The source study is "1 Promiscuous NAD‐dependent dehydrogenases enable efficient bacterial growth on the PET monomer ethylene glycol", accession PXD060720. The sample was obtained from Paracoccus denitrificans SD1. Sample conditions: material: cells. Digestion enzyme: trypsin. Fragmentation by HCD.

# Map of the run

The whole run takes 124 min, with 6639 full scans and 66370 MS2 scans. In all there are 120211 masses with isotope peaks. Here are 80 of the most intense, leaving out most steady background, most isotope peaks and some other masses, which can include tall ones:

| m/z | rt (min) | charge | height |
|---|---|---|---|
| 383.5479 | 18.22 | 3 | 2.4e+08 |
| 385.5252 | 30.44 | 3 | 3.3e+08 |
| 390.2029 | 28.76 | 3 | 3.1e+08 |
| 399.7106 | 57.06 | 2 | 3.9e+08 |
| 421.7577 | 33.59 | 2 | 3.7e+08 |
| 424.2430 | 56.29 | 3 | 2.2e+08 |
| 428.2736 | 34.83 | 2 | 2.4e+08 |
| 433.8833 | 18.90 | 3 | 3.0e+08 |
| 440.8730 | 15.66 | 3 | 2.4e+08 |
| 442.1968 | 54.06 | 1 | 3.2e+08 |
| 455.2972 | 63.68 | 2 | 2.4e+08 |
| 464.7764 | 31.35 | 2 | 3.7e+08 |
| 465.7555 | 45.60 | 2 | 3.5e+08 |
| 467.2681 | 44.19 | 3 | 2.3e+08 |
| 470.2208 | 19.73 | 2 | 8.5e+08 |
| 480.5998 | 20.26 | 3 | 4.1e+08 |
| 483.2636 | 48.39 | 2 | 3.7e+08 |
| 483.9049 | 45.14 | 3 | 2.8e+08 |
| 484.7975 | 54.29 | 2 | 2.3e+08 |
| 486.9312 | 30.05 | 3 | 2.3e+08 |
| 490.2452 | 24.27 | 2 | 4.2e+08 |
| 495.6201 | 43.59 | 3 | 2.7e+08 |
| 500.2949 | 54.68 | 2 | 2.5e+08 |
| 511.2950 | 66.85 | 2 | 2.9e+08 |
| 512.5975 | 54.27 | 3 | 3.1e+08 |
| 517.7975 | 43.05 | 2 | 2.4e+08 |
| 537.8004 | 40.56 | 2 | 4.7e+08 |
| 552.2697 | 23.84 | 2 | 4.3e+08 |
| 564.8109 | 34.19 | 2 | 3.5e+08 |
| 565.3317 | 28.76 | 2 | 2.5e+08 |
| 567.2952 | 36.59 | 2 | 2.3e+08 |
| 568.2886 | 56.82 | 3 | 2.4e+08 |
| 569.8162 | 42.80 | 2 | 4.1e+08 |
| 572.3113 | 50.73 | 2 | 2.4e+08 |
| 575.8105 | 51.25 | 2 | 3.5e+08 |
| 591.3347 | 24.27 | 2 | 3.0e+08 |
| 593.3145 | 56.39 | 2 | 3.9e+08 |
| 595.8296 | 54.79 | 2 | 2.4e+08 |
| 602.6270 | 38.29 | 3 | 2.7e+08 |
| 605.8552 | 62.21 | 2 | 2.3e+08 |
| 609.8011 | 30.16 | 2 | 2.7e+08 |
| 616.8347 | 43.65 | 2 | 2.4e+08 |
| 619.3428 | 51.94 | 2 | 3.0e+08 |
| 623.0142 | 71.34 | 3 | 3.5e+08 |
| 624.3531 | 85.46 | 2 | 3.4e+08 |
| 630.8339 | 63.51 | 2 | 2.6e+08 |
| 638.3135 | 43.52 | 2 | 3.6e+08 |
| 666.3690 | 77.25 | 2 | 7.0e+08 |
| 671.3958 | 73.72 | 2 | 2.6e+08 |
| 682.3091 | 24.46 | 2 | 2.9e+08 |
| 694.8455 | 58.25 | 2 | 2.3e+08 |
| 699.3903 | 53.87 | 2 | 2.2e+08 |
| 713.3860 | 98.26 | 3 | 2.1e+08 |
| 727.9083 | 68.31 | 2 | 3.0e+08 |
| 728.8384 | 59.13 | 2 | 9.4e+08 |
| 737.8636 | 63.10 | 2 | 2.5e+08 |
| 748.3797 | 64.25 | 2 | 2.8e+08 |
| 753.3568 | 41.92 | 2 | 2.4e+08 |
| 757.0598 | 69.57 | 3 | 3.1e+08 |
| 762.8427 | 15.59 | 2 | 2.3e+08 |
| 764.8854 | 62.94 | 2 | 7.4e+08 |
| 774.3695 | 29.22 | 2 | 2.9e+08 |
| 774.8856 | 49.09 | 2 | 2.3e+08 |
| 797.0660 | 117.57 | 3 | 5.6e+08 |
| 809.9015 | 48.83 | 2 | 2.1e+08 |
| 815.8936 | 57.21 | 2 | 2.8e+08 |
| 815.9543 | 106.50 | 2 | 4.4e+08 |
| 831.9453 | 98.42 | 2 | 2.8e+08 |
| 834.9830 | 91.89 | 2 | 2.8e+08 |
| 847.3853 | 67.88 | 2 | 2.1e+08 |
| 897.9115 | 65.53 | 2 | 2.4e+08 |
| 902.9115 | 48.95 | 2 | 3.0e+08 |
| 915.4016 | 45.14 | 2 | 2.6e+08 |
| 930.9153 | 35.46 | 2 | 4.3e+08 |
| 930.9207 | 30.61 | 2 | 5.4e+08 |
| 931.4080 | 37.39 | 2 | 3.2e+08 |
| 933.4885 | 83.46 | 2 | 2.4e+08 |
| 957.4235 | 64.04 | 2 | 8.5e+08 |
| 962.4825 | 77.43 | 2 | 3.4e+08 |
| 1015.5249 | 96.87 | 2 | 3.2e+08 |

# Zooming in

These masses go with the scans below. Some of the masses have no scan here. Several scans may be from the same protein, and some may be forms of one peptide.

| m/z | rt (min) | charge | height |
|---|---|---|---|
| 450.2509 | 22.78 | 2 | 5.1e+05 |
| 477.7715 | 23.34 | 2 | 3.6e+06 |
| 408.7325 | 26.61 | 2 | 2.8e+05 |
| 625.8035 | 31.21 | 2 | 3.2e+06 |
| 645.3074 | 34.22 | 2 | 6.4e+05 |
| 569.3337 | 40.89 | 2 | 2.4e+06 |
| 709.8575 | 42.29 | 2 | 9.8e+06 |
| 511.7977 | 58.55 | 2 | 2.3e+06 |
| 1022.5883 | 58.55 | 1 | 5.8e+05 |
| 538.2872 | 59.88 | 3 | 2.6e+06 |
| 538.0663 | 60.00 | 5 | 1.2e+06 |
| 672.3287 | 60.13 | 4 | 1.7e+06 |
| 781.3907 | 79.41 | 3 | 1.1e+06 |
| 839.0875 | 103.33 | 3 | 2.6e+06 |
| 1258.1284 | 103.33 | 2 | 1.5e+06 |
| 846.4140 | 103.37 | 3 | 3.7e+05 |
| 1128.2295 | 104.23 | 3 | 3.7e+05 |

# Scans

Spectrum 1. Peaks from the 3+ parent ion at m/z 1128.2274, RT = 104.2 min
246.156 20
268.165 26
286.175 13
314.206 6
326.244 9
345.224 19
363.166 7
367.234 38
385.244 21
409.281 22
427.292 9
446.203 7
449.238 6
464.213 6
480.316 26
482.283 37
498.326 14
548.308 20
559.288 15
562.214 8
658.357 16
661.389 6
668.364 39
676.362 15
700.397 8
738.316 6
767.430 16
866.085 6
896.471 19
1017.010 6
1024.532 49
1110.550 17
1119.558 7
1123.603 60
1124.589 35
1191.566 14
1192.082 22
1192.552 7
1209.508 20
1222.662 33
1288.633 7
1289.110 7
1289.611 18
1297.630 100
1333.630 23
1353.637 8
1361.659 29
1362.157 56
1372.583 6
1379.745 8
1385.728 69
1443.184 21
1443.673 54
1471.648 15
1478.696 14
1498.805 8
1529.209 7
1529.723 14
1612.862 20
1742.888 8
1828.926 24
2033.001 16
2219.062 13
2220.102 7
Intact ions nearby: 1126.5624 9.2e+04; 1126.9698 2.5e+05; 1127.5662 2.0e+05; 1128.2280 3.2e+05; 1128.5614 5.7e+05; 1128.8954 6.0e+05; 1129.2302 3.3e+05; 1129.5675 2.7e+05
Sequences that fit:
#1 IVITAYGAPDYGEGFSENIYVVQEVWHVAR (0.99)
Labelled peaks:
| m/z | ion |
|---|---|
| 1297.63 | y22²⁺ |
| 1385.73 | y11 |
| 1123.60 | y9 |
| 1362.16 | y24²⁺ 13C |
| 1024.53 | y8 |
| 668.36 | y5 |
| 482.28 | y4 |
| 1222.66 | y10 |
| 1361.66 | y24²⁺ |
| 480.32 | b5-H2O |
| 268.17 | internal-ITA-H2O |
| 1828.93 | y15 |
| 409.28 | b4-H2O |
| 385.24 | internal-VITA |
| 1443.18 | y25²⁺ |
| 246.16 | y2 |
| 1612.86 | y13 |
| 345.22 | y3 |
| 896.47 | y7 |
| 1289.61 | y22-NH3²⁺ 13C |
| 767.43 | y6 |
| 2033.00 | y17 |
| 498.33 | b5 |
| 1529.72 | y27²⁺ 13C |
| 1478.70 | y26²⁺ |
| 1191.57 | y20²⁺ |
| 2219.06 | y19 |
| 286.18 | internal-ITA |
| 427.29 | b4 |
| 326.24 | b3 |
| 1498.81 | y12 |
| 562.21 | internal-PDYGE |
| 700.40 | b7-H2O |
| 1289.11 | y22-NH3²⁺ |
| 1529.21 | y27²⁺ |
| 363.17 | internal-AYGA |
| 1288.63 | y22-H2O²⁺ |
| 449.24 | internal-ITAY |
| 1017.01 | y17²⁺ |
| 314.21 | internal-VIT |
| 661.39 | b6 |

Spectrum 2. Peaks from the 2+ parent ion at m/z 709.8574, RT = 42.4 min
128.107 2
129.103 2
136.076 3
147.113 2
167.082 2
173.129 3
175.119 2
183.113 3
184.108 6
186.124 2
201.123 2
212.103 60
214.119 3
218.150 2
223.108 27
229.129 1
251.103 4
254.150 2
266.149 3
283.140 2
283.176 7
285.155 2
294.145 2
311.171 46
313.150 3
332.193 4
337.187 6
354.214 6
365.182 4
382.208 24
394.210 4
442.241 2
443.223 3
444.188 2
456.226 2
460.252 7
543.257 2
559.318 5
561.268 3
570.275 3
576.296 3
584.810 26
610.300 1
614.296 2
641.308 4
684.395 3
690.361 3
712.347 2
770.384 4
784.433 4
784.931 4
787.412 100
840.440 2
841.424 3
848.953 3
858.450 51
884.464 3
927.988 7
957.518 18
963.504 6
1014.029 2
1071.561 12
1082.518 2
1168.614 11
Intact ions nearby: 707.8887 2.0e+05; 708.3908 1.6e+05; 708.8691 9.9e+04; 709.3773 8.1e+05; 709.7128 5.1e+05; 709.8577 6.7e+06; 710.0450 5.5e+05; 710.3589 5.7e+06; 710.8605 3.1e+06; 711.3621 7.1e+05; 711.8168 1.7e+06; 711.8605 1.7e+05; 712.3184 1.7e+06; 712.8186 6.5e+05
Sequences that fit:
#1 SYPNVAPMVQNAK (0.99)
Labelled peaks:
| m/z | ion |
|---|---|
| 787.41 | y7 |
| 212.10 | internal-PN |
| 858.45 | y8 |
| 311.17 | internal-PNV |
| 223.11 | a2 |
| 584.81 | y11²⁺ |
| 382.21 | internal-PNVA |
| 957.52 | y9 |
| 1071.56 | y10 |
| 1168.61 | y11 |
| 460.25 | y4 |
| 184.11 | internal-PN-CO |
| 559.32 | y5 |
| 394.21 | y7²⁺ |
| 641.31 | internal-PMVQNA |
| 332.19 | y3 |
| 251.10 | b2 |
| 770.38 | y7-NH3 |
| 136.08 | immonium Y |
| 690.36 | y6 |
| 561.27 | b5 |
| 214.12 | internal-NV |
| 576.30 | y11-NH3²⁺ |
| 443.22 | y4-NH3 |
| 841.42 | y8-NH3 |
| 201.12 | y2-NH3 |
| 456.23 | internal-PMVQ |
| 129.10 | y1-H2O |
| 147.11 | y1 |
| 614.30 | b6-H2O |
| 186.12 | internal-NV-CO |
| 285.16 | internal-NVA |
| 543.26 | b5-H2O |
| 442.24 | y4-H2O |
| 218.15 | y2 |
| 444.19 | b4-H2O |
| 610.30 | internal-PNVAPM |

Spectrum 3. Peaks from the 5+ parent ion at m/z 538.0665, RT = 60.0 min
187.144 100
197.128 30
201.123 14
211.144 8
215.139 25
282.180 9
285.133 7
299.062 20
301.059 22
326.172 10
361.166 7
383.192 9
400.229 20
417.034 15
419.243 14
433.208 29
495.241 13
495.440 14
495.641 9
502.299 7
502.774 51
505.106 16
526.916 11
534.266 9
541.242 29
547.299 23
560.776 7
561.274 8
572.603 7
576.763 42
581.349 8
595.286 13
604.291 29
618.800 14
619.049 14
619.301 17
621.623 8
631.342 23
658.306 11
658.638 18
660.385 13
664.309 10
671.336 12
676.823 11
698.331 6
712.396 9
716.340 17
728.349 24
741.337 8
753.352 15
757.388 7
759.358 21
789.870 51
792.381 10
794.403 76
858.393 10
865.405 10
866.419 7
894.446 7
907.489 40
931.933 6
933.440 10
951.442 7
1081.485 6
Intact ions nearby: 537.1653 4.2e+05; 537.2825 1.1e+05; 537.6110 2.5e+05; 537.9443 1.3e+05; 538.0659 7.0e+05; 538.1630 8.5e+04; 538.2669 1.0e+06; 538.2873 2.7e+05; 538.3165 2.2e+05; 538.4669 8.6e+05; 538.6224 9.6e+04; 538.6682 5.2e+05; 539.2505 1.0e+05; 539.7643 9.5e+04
Sequences that fit:
#1 TLPVEGVQFHPESIASEHGHDMIR (0.99)
Labelled peaks:
| m/z | ion |
|---|---|
| 187.14 | a2 |
| 794.40 | b15-H2O²⁺ |
| 789.87 | y14²⁺ |
| 576.76 | y10²⁺ |
| 197.13 | b2-H2O |
| 541.24 | y9²⁺ |
| 433.21 | y7²⁺ |
| 215.14 | b2 |
| 728.35 | y6 |
| 759.36 | y20³⁺ |
| 716.34 | y19³⁺ |
| 201.12 | internal-SI |
| 495.44 | y22⁵⁺ 13C |
| 419.24 | y3 |
| 495.24 | y22⁵⁺ |
| 671.34 | y5 |
| 526.92 | y14³⁺ |
| 676.82 | y12²⁺ |
| 865.41 | y7 |
| 664.31 | y17³⁺ |
| 858.39 | y15²⁺ |
| 792.38 | y21³⁺ |
| 326.17 | internal-PVE |
| 534.27 | y4 |
| 383.19 | internal-PVEG |
| 495.64 | y22⁵⁺ 13C2 |
| 741.34 | y13²⁺ |
| 621.62 | y16³⁺ |
| 211.14 | internal-LP |
| 285.13 | internal-FH |
| 572.60 | y15³⁺ |
| 361.17 | y9³⁺ |
| 931.93 | y16²⁺ |
| 1081.49 | y9 |

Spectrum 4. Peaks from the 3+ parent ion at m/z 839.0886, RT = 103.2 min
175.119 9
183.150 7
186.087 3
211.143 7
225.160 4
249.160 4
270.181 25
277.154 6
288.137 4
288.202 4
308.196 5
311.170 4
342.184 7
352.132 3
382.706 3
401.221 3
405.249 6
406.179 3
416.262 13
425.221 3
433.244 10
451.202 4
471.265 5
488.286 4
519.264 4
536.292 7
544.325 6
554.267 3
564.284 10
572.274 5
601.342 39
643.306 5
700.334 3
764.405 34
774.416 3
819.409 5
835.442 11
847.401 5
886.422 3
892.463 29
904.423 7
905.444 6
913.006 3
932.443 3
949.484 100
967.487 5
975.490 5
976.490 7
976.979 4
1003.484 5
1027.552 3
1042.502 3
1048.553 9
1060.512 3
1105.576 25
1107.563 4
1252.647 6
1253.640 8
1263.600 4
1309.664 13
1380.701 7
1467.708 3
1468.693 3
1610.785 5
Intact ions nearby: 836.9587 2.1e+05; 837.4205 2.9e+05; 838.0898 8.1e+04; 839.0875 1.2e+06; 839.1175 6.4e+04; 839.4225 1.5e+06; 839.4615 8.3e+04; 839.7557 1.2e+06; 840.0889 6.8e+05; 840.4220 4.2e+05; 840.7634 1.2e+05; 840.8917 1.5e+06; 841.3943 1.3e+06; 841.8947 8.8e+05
Sequences that fit:
#1 GVLYMPLMTEAGFGVGGAYGQGALR (0.99)
Labelled peaks:
| m/z | ion |
|---|---|
| 949.48 | y10 |
| 601.34 | y6 |
| 764.41 | y7 |
| 892.46 | y9 |
| 270.18 | b3 |
| 1105.58 | y12 |
| 416.26 | y4 |
| 1309.66 | y14 |
| 835.44 | y8 |
| 433.24 | b4 |
| 564.28 | b5 |
| 175.12 | y1 |
| 1048.55 | y11 |
| 1253.64 | y13 13C |
| 536.29 | a5 |
| 976.49 | y20²⁺ |
| 211.14 | internal-PL |
| 183.15 | internal-PL-CO |
| 1380.70 | y15 |
| 342.18 | internal-MPL |
| 405.25 | a4 |
| 544.33 | y5 |
| 1252.65 | y13 |
| 277.15 | internal-LY |
| 572.27 | internal-PLMTE |
| 967.49 | y20-H2O²⁺ |
| 1610.79 | y17 |
| 1263.60 | b12 |
| 288.20 | y2 |
| 249.16 | internal-LY-CO |
| 1467.71 | b14 |
| 774.42 | b7 |
| 382.71 | y7²⁺ |
| 186.09 | internal-GQ |

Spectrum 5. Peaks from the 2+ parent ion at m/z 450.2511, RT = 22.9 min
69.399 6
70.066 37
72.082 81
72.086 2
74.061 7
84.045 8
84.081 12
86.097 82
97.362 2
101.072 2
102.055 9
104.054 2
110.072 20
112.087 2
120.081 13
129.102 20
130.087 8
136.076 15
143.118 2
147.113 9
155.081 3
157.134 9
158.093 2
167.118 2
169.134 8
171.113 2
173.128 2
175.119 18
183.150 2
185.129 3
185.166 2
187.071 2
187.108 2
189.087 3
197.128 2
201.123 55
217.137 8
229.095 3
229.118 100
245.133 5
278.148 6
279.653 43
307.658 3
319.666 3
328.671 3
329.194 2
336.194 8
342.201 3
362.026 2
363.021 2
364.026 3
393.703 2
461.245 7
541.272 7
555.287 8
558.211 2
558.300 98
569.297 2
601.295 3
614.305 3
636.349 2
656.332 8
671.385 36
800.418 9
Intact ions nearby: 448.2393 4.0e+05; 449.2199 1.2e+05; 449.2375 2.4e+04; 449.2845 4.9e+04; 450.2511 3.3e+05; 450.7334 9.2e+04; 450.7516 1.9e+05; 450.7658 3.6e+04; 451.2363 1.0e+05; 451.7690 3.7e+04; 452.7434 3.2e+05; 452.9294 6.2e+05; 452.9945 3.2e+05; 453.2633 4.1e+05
Sequences that fit:
#1 VELPSQAR (0.99)
Labelled peaks:
| m/z | ion |
|---|---|
| 229.12 | b2 |
| 558.30 | y5 |
| 86.10 | immonium L/I |
| 72.08 | immonium V |
| 201.12 | a2 |
| 279.65 | y5²⁺ |
| 70.07 | immonium P |
| 671.39 | y6 |
| 175.12 | y1 |
| 800.42 | y7 |
| 102.06 | immonium E |
| 84.05 | immonium E-H2O |
| 336.19 | y6²⁺ |
| 461.25 | y4 |
| 541.27 | y5-NH3 |
| 342.20 | b3 |
| 101.07 | immonium Q |
| 158.09 | y1-NH3 |
| 112.09 | immonium R-NH3 |

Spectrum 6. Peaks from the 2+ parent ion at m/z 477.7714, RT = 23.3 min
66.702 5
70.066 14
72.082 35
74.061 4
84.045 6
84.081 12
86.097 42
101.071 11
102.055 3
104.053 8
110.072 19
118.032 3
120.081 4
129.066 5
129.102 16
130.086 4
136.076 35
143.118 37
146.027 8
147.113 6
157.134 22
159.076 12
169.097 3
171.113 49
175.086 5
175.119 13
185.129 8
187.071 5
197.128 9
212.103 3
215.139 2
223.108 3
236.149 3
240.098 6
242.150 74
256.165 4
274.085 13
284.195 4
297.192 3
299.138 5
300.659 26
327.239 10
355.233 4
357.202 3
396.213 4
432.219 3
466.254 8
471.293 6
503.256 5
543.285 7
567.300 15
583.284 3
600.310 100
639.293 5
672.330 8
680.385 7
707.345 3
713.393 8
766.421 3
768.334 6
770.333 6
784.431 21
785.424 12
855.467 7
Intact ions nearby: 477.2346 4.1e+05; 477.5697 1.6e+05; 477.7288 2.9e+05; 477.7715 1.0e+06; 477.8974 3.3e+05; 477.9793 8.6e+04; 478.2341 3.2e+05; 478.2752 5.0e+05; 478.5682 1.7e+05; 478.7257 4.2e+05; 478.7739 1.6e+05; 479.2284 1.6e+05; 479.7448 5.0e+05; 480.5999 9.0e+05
Sequences that fit:
#1 VAALPAAGER (0.99)
Labelled peaks:
| m/z | ion |
|---|---|
| 600.31 | y6 |
| 242.15 | b3 |
| 171.11 | b2 |
| 86.10 | immonium L/I |
| 143.12 | a2 |
| 72.08 | immonium V |
| 300.66 | y6²⁺ |
| 157.13 | internal-AL-CO |
| 784.43 | y8 |
| 70.07 | immonium P |
| 175.12 | y1 |
| 159.08 | internal-GE-CO |
| 101.07 | internal-AG-CO |
| 327.24 | a4 |
| 185.13 | internal-AL |
| 713.39 | y7 |
| 855.47 | y9 |
| 84.05 | immonium E-H2O |
| 129.07 | internal-AG |
| 187.07 | internal-GE |
| 503.26 | y5 |
| 355.23 | b4 |
| 256.17 | internal-AAL |
| 102.06 | immonium E |
| 357.20 | y7²⁺ |
| 432.22 | y4 |
| 583.28 | y6-NH3 |
| 766.42 | y8-H2O |
| 169.10 | internal-PA |

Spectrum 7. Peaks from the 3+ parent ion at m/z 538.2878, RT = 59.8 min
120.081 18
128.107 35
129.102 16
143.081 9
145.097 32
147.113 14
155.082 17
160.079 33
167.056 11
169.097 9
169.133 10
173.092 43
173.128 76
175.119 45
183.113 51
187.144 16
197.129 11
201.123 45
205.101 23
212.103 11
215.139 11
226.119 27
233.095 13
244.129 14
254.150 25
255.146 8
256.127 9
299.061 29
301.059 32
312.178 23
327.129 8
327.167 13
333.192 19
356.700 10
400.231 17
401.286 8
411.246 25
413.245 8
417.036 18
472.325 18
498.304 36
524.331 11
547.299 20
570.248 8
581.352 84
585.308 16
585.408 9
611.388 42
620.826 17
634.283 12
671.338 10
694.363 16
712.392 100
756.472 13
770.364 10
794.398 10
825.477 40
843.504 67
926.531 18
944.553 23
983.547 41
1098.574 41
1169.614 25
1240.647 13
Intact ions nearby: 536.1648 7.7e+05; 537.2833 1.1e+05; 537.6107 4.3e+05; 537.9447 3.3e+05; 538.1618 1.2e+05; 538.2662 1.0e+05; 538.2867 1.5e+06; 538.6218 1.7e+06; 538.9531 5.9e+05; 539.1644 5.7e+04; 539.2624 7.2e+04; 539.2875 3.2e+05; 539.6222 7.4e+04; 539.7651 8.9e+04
Sequences that fit:
#1 VTATAADGTIMGLVHR (0.99)
Labelled peaks:
| m/z | ion |
|---|---|
| 712.39 | y6 |
| 581.35 | y5 |
| 173.13 | a2 |
| 183.11 | b2-H2O |
| 201.12 | b2 |
| 175.12 | y1 |
| 173.09 | internal-TA |
| 1098.57 | y10 |
| 983.55 | y9 |
| 825.48 | y7 |
| 145.10 | internal-TA-CO |
| 226.12 | internal-ATA-H2O |
| 254.15 | b3-H2O |
| 1169.61 | y11 |
| 411.25 | y3 |
| 312.18 | y2 |
| 926.53 | y8 |
| 620.83 | y12²⁺ |
| 155.08 | internal-TA-H2O |
| 585.31 | y11²⁺ |
| 187.14 | internal-TI-CO |
| 244.13 | internal-ATA |
| 1240.65 | y12 |
| 524.33 | y4 |
| 215.14 | internal-TI |
| 197.13 | internal-TI-H2O |
| 770.36 | b9-H2O |
| 356.70 | y6²⁺ |
| 143.08 | internal-AA |
| 413.25 | y7²⁺ |

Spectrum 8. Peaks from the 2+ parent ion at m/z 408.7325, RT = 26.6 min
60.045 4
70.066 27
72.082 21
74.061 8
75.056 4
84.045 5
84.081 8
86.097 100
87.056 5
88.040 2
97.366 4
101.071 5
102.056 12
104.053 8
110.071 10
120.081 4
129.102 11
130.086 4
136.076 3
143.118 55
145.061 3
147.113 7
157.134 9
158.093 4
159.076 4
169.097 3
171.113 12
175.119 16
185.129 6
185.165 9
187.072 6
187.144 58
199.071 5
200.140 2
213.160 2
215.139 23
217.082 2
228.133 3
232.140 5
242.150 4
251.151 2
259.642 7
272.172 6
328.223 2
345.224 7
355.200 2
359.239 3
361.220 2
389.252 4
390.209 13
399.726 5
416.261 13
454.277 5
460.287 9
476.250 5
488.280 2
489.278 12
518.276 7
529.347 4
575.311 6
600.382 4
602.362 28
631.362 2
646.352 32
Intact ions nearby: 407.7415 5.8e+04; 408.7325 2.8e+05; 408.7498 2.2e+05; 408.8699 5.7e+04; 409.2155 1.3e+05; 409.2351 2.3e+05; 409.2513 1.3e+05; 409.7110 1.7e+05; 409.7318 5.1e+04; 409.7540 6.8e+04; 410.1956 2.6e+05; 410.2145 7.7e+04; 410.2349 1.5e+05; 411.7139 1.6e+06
Sequences that fit:
#1 ESALAIGR (0.90)
Labelled peaks:
| m/z | ion |
|---|---|
| 86.10 | immonium L/I |
| 175.12 | y1 |
| 416.26 | y4 |
| 102.06 | a1 |
| 345.22 | y3 |
| 232.14 | y2 |
| 84.05 | immonium E-H2O |
| 399.73 | parent-H2O²⁺ |
| 199.07 | b2-H2O |
| 60.05 | immonium S |
| 158.09 | y1-NH3 |
| 600.38 | y6 |
| 529.35 | y5 |
| 242.15 | internal-AIG |
| 217.08 | b2 |

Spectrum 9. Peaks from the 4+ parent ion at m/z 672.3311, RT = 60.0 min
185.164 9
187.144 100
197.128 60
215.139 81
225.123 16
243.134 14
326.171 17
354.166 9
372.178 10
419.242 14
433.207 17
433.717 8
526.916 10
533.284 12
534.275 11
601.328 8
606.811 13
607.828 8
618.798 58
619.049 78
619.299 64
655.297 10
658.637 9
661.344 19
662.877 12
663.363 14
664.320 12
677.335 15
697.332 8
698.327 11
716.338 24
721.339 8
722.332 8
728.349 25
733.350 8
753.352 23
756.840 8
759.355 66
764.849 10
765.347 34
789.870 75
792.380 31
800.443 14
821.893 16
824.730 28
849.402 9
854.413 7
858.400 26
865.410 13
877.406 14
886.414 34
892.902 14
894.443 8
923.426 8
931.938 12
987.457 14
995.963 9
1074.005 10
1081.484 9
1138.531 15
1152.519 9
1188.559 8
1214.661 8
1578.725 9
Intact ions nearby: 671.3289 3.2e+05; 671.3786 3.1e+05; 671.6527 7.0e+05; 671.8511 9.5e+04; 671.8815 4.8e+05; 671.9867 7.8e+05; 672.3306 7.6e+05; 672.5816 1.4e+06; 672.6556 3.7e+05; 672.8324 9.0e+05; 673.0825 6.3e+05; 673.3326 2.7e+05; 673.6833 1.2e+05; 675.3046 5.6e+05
The same neutral mass as scan 3, at another charge and at about the same time. Shared peaks include scan 3's y14²⁺, y14³⁺, y15²⁺, y16²⁺, y17³⁺, y19³⁺, y20³⁺ and y21³⁺.
Sequences that fit:
#1 TLPVEGVQFHPESIASEHGHDMIR (0.99)
Labelled peaks:
| m/z | ion |
|---|---|
| 187.14 | a2 |
| 215.14 | b2 |
| 619.05 | y22⁴⁺ 13C |
| 789.87 | y14²⁺ |
| 759.36 | y20³⁺ |
| 619.30 | y22⁴⁺ 13C2 |
| 197.13 | b2-H2O |
| 618.80 | y22⁴⁺ |
| 792.38 | y21³⁺ |
| 824.73 | y22³⁺ |
| 858.40 | y15²⁺ |
| 728.35 | y6 |
| 716.34 | y19³⁺ |
| 326.17 | internal-PVE |
| 433.21 | y7²⁺ |
| 1138.53 | y20²⁺ |
| 987.46 | y17-NH3²⁺ |
| 419.24 | y3 |
| 865.41 | y7 |
| 664.32 | y17³⁺ |
| 931.94 | y16²⁺ |
| 534.28 | y4 |
| 526.92 | y14³⁺ |
| 1074.01 | y19²⁺ |
| 995.96 | y17²⁺ |
| 1152.52 | y10 |
| 849.40 | y15-H2O²⁺ |
| 1081.48 | y9 |
| 1578.73 | y14 |
| 923.43 | y16-NH3²⁺ |
| 697.33 | y18³⁺ |

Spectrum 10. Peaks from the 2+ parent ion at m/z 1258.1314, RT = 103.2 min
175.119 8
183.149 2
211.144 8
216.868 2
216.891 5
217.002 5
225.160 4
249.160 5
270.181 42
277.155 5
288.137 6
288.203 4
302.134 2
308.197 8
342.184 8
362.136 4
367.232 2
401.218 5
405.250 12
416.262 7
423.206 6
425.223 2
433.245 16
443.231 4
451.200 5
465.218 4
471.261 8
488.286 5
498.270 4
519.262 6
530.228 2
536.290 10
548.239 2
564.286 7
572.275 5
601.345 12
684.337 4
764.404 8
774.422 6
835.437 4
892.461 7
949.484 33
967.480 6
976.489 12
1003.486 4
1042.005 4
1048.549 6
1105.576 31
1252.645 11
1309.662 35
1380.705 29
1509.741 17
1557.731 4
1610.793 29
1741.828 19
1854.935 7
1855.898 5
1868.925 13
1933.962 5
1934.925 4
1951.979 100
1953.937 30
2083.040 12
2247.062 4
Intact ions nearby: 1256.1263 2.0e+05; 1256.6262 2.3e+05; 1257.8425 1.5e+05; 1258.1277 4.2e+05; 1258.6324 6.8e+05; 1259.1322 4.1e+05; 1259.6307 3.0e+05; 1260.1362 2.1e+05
Same neutral mass as scan 4, at another charge and at about the same time. The peaks in common include that scan's y10, y11, y12, y13, y14, y15, y17 and y20²⁺.
Sequences that fit:
#1 GVLYMPLMTEAGFGVGGAYGQGALR (0.99)
Labelled peaks:
| m/z | ion |
|---|---|
| 1951.98 | y20 |
| 270.18 | b3 |
| 1309.66 | y14 |
| 949.48 | y10 |
| 1105.58 | y12 |
| 1953.94 | b20-H2O |
| 1380.71 | y15 |
| 1610.79 | y17 |
| 1741.83 | y18 |
| 1509.74 | y16 |
| 433.25 | b4 |
| 601.35 | y6 |
| 976.49 | y20²⁺ |
| 405.25 | a4 |
| 1252.65 | y13 |
| 536.29 | a5 |
| 342.18 | internal-MPL |
| 211.14 | internal-PL |
| 764.40 | y7 |
| 175.12 | y1 |
| 564.29 | b5 |
| 892.46 | y9 |
| 1854.94 | y19 |
| 416.26 | y4 |
| 774.42 | b7 |
| 967.48 | y20-H2O²⁺ |
| 1048.55 | y11 |
| 249.16 | internal-LY-CO |
| 1933.96 | y20-H2O |
| 572.28 | internal-PLMTE |
| 277.16 | internal-LY |
| 1042.01 | y21²⁺ |
| 443.23 | internal-PLMT |
| 288.20 | y2 |
| 362.14 | internal-MTE |
| 835.44 | y8 |
| 1934.93 | y20-NH3 |
| 302.13 | internal-TEA |
| 183.15 | internal-PL-CO |

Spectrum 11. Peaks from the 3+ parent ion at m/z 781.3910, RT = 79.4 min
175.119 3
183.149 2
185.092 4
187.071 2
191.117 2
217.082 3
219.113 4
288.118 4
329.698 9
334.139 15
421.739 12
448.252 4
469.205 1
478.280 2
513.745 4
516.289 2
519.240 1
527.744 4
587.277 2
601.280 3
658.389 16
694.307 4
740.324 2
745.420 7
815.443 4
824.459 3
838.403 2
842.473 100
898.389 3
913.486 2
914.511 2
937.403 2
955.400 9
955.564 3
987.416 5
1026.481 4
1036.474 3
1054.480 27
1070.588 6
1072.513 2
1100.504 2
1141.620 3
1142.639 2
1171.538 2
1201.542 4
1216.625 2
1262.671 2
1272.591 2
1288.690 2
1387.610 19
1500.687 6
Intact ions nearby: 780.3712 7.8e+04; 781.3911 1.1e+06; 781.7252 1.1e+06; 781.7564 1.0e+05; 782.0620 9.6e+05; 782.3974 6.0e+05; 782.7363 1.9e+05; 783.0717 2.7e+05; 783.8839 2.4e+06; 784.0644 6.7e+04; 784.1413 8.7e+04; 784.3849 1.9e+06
Sequences that fit:
#1 TDAISHDGTGVFADLPSPLTATR (0.99)
Labelled peaks:
| m/z | ion |
|---|---|
| 842.47 | y8 |
| 1054.48 | b11 |
| 1387.61 | b14 |
| 658.39 | y6 |
| 334.14 | internal-FAD |
| 421.74 | y8²⁺ |
| 955.40 | b10 |
| 329.70 | y6²⁺ |
| 745.42 | y7 |
| 1070.59 | y10 |
| 1500.69 | b15 |
| 694.31 | b14²⁺ |
| 219.11 | internal-FA |
| 1026.48 | a11 |
| 448.25 | y4 |
| 1201.54 | b12 |
| 288.12 | b3 |
| 185.09 | internal-PS |
| 527.74 | b11²⁺ |
| 1036.47 | b11-H2O |
| 217.08 | b2 |
| 898.39 | b9 |
| 1141.62 | y11 |
| 824.46 | y8-H2O |
| 175.12 | y1 |
| 601.28 | b12²⁺ |
| 955.56 | y9 |
| 1288.69 | y12 |
| 1272.59 | b13 |
| 740.32 | b7 |
| 937.40 | b10-H2O |
| 191.12 | internal-FA-CO |
| 478.28 | y9²⁺ |
| 187.07 | internal-DA |
| 469.21 | b10-H2O²⁺ |

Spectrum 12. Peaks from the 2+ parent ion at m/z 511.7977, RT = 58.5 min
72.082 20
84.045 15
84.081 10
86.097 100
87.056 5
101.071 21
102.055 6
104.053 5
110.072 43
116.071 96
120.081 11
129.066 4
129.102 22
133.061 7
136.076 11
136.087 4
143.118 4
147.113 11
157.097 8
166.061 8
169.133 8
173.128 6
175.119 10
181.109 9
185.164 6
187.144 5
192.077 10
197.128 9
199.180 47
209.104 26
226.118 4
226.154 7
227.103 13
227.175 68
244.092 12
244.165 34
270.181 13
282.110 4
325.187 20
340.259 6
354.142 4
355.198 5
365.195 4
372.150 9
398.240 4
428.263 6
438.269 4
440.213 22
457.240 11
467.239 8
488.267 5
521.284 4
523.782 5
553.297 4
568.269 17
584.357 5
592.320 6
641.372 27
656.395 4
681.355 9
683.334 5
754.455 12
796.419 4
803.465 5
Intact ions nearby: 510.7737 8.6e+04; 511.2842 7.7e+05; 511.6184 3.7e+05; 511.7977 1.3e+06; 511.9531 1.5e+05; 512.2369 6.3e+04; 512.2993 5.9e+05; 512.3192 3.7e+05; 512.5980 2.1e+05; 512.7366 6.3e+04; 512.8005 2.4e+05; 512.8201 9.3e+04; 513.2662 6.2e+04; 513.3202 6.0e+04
Sequences that fit:
#1 IIIPVQDQP (0.90)
Labelled peaks:
| m/z | ion |
|---|---|
| 86.10 | immonium L/I |
| 116.07 | y1 |
| 227.18 | b2 |
| 199.18 | a2 |
| 440.21 | internal-PVQD |
| 101.07 | immonium Q |
| 72.08 | immonium V |
| 325.19 | internal-PVQ |
| 568.27 | y5-H2O |
| 84.05 | immonium Q-NH3 |
| 227.10 | y2-NH3 |
| 244.09 | internal-QD |
| 372.15 | internal-QDQ |
| 197.13 | internal-PV |
| 169.13 | internal-PV-CO |
| 340.26 | b3 |
| 683.33 | y6 |
| 796.42 | y7 |
| 438.27 | internal-IPVQ |
| 226.12 | y2-H2O |

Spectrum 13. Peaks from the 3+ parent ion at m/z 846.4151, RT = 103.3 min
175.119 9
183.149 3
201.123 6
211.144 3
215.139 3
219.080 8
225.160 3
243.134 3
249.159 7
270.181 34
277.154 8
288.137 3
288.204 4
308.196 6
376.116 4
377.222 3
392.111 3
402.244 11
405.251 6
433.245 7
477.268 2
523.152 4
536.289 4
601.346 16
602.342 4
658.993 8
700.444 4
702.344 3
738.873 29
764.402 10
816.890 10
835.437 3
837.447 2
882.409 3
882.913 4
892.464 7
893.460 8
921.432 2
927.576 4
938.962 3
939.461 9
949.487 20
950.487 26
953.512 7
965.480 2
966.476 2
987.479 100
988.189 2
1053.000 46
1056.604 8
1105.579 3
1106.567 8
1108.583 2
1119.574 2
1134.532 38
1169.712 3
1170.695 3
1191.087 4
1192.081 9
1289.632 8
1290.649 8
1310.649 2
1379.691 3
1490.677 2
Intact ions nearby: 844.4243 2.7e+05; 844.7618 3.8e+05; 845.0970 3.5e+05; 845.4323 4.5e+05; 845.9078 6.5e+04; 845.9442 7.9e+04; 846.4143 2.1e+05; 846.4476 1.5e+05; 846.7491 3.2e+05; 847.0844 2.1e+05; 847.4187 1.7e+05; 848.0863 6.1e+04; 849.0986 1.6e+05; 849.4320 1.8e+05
Relative to scan 10, this peptide measures about 21.98 Da heavier. Shared peaks include that scan's y1, y2, y6, y7, y8, y9, y10 and y12. Moved by the same mass, divided by the ion's charge: scan 10's y20²⁺ to 987.48, y21²⁺ to 1053.00.
Sequences that fit:
#1 GVLYMPLMTEAGFGVGGAYGQGALR plus a sodium ion in place of a proton (+21.982 Da), site not determined (0.90)
Labelled peaks:
| m/z | ion |
|---|---|
| 987.48 | y20²⁺ |
| 1053.00 | y21²⁺ |
| 1134.53 | y22²⁺ |
| 270.18 | b3 |
| 949.49 | y10 |
| 601.35 | y6 |
| 764.40 | y7 |
| 816.89 | y17²⁺ |
| 175.12 | y1 |
| 277.15 | internal-LY |
| 892.46 | y9 |
| 249.16 | internal-LY-CO |
| 433.25 | b4 |
| 405.25 | a4 |
| 882.91 | y18²⁺ 13C |
| 288.20 | y2 |
| 1191.09 | y23²⁺ |
| 938.96 | y19²⁺ |
| 835.44 | y8 |
| 1105.58 | y12 |
| 211.14 | internal-PL |
| 882.41 | y18²⁺ |
| 183.15 | internal-PL-CO |

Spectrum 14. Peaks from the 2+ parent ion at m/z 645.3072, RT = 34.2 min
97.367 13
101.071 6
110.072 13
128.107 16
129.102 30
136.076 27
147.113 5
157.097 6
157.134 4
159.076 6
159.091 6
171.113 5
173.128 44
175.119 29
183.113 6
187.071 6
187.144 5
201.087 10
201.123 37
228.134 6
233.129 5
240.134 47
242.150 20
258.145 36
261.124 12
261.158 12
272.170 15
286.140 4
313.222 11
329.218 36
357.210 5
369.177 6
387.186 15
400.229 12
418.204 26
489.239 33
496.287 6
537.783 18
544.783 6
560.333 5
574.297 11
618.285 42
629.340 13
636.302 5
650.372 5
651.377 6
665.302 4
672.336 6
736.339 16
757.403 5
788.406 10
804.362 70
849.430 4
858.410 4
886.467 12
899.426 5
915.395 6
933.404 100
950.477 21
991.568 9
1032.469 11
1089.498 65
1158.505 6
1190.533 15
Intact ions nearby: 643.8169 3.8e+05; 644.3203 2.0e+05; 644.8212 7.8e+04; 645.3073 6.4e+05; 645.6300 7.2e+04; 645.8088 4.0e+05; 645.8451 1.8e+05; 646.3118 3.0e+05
Sequences that fit:
#1 VTGVEWEAGGER (0.99)
Labelled peaks:
| m/z | ion |
|---|---|
| 933.40 | y8 |
| 804.36 | y7 |
| 1089.50 | y10 |
| 240.13 | b3-H2O |
| 173.13 | a2 |
| 618.29 | y6 |
| 201.12 | b2 |
| 258.15 | b3 |
| 329.22 | a4 |
| 489.24 | y5 |
| 129.10 | internal-GV-CO |
| 175.12 | y1 |
| 418.20 | y4 |
| 1190.53 | y11 |
| 387.19 | internal-TGVE |
| 1032.47 | y9 |
| 201.09 | internal-EA |
| 187.07 | internal-GE |
| 183.11 | b2-H2O |
| 915.40 | y8-H2O |
| 159.09 | immonium W |
| 672.34 | b6 |
| 157.10 | internal-GV |
| 159.08 | internal-TG |
| 357.21 | b4 |
| 636.30 | parent-H2O²⁺ |
| 286.14 | internal-GVE |

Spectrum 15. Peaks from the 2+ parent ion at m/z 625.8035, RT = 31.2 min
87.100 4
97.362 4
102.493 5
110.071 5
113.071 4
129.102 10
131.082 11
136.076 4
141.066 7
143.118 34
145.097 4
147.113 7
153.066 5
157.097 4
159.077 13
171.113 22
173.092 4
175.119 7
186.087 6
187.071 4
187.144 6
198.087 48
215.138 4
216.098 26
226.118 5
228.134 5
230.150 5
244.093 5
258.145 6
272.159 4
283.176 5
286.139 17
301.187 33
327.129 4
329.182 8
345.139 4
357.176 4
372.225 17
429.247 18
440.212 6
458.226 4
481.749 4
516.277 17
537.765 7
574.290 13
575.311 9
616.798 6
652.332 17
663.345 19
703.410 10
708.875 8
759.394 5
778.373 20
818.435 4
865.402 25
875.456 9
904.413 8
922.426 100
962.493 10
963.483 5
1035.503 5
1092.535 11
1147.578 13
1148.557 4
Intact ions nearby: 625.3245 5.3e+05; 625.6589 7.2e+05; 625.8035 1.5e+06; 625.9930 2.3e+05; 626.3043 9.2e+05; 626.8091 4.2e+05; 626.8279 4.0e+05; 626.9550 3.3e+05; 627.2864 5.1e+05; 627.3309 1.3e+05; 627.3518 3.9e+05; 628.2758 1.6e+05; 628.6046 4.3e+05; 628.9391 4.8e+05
Sequences that fit:
#1 ASGLGSDFSGPGAK (0.99)
Labelled peaks:
| m/z | ion |
|---|---|
| 922.43 | y10 |
| 198.09 | b3-H2O |
| 143.12 | internal-GL-CO |
| 301.19 | a4 |
| 216.10 | b3 |
| 865.40 | y9 |
| 171.11 | internal-GL |
| 778.37 | y8 |
| 663.35 | y7 |
| 429.25 | y5 |
| 372.23 | y4 |
| 516.28 | y6 |
| 159.08 | b2 |
| 131.08 | a2 |
| 1092.54 | y12 |
| 129.10 | y1-H2O |
| 904.41 | y10-H2O |
| 329.18 | b4 |
| 147.11 | y1 |
| 537.77 | y12-H2O²⁺ |
| 141.07 | b2-H2O |
| 616.80 | parent-H2O²⁺ |
| 258.15 | y3-NH3 |
| 228.13 | internal-GLG |
| 1035.50 | y11 |
| 226.12 | internal-PGA |

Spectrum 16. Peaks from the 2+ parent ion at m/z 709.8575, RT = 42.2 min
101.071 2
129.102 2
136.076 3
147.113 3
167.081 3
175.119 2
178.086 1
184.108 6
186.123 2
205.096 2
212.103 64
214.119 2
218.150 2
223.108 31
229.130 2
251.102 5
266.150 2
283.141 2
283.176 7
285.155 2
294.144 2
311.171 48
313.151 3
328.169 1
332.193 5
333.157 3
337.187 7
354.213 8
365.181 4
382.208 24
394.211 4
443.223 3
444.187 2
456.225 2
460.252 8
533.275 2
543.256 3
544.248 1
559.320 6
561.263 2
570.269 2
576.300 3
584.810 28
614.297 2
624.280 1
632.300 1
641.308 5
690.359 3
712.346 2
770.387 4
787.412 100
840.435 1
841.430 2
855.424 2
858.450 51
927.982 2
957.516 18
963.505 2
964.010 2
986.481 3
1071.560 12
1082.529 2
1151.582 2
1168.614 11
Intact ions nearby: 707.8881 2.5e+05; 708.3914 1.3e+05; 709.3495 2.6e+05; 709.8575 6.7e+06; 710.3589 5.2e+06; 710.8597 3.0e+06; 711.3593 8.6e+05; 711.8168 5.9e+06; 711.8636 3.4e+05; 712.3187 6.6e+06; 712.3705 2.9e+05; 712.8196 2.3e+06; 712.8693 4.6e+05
Same precursor as scan 2 and at about the same time. Recurring here: that scan's y6, y7, y7²⁺, y8, y9, y10, y11 and y11²⁺.
Sequences that fit:
#1 SYPNVAPMVQNAK (0.99)
Labelled peaks:
| m/z | ion |
|---|---|
| 787.41 | y7 |
| 212.10 | internal-PN |
| 858.45 | y8 |
| 311.17 | internal-PNV |
| 223.11 | a2 |
| 584.81 | y11²⁺ |
| 382.21 | internal-PNVA |
| 957.52 | y9 |
| 1071.56 | y10 |
| 1168.61 | y11 |
| 460.25 | y4 |
| 184.11 | internal-PN-CO |
| 559.32 | y5 |
| 332.19 | y3 |
| 641.31 | internal-PMVQNA |
| 251.10 | b2 |
| 770.39 | y7-NH3 |
| 394.21 | y7²⁺ |
| 576.30 | y11-NH3²⁺ |
| 136.08 | immonium Y |
| 443.22 | y4-NH3 |
| 690.36 | y6 |
| 543.26 | b5-H2O |
| 147.11 | y1 |
| 214.12 | internal-NV |
| 456.23 | internal-PMVQ |
| 841.43 | y8-NH3 |
| 614.30 | b6-H2O |
| 570.27 | internal-PMVQN |
| 129.10 | y1-H2O |
| 561.26 | b5 |
| 186.12 | internal-NV-CO |
| 1151.58 | y11-NH3 |
| 444.19 | b4-H2O |
| 285.16 | internal-NVA |
| 218.15 | y2 |
| 533.28 | a5 |
| 101.07 | immonium Q |
| 328.17 | internal-PMV |
| 632.30 | b6 |

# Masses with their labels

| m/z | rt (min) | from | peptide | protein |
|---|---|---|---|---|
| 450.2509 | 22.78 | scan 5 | VELPSQAR | FAD dependent oxidoreductase (A1BBT2) |
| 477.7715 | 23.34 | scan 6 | VAALPAAGER | Uncharacterized protein (A1B8S2) |
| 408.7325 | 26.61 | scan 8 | ESALAIGR | - |
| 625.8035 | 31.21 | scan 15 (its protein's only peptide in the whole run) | ASGLGSDFSGPGAK | CDP-alcohol phosphatidyltransferase (A1B674) (rests on one peptide) |
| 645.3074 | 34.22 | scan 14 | VTGVEWEAGGER | FAD dependent oxidoreductase (A1BBT2) |
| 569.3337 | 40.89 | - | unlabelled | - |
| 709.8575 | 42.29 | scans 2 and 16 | SYPNVAPMVQNAK | Ysc84 actin-binding domain-containing protein (A1B8N0) |
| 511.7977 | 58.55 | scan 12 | IIIPVQDQP | Uncharacterized protein (A1B8S2) |
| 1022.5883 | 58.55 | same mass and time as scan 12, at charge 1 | IIIPVQDQP | Uncharacterized protein (A1B8S2) |
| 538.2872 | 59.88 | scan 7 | VTATAADGTIMGLVHR | Anthranilate synthase, component II (A1B3Y4) |
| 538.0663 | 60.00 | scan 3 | TLPVEGVQFHPESIASEHGHDMIR | Anthranilate synthase, component II (A1B3Y4) |
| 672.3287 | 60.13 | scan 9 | TLPVEGVQFHPESIASEHGHDMIR | Anthranilate synthase, component II (A1B3Y4) |
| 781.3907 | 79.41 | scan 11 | TDAISHDGTGVFADLPSPLTATR | Anthranilate synthase, component II (A1B3Y4) |
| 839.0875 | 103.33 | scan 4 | GVLYMPLMTEAGFGVGGAYGQGALR | Ysc84 actin-binding domain-containing protein (A1B8N0) |
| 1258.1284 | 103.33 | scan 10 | GVLYMPLMTEAGFGVGGAYGQGALR | Ysc84 actin-binding domain-containing protein (A1B8N0) |
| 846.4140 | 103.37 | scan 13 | GVLYMPLMTEAGFGVGGAYGQGALR with a sodium ion in place of a proton (+21.982 Da) (unlocalised) | Ysc84 actin-binding domain-containing protein (A1B8N0) |
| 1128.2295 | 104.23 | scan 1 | IVITAYGAPDYGEGFSENIYVVQEVWHVAR | Uncharacterized protein (A1B8S2) |

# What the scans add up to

- Scans 1, 6 and 12: 3 peptides of Uncharacterized protein (Pden_3850, A1B8S2). These scans cover residues 36-75 and 121-129 of its 129 residues.
- Scans 2, 4, 10, 13 and 16: 2 peptides of Ysc84 actin-binding domain-containing protein (Pden_3808, A1B8N0). These scans cover residues 50-87 of its 190 residues.
- Scans 3, 7, 9 and 11: 3 peptides of Anthranilate synthase, component II (Pden_2136, A1B3Y4). These scans cover residues 105-127 and 144-183 of its 196 residues.
- Scans 5 and 14: 2 peptides of FAD dependent oxidoreductase (Pden_4916, A1BBT2). These scans cover residues 2-9 and 187-198 of its 815 residues.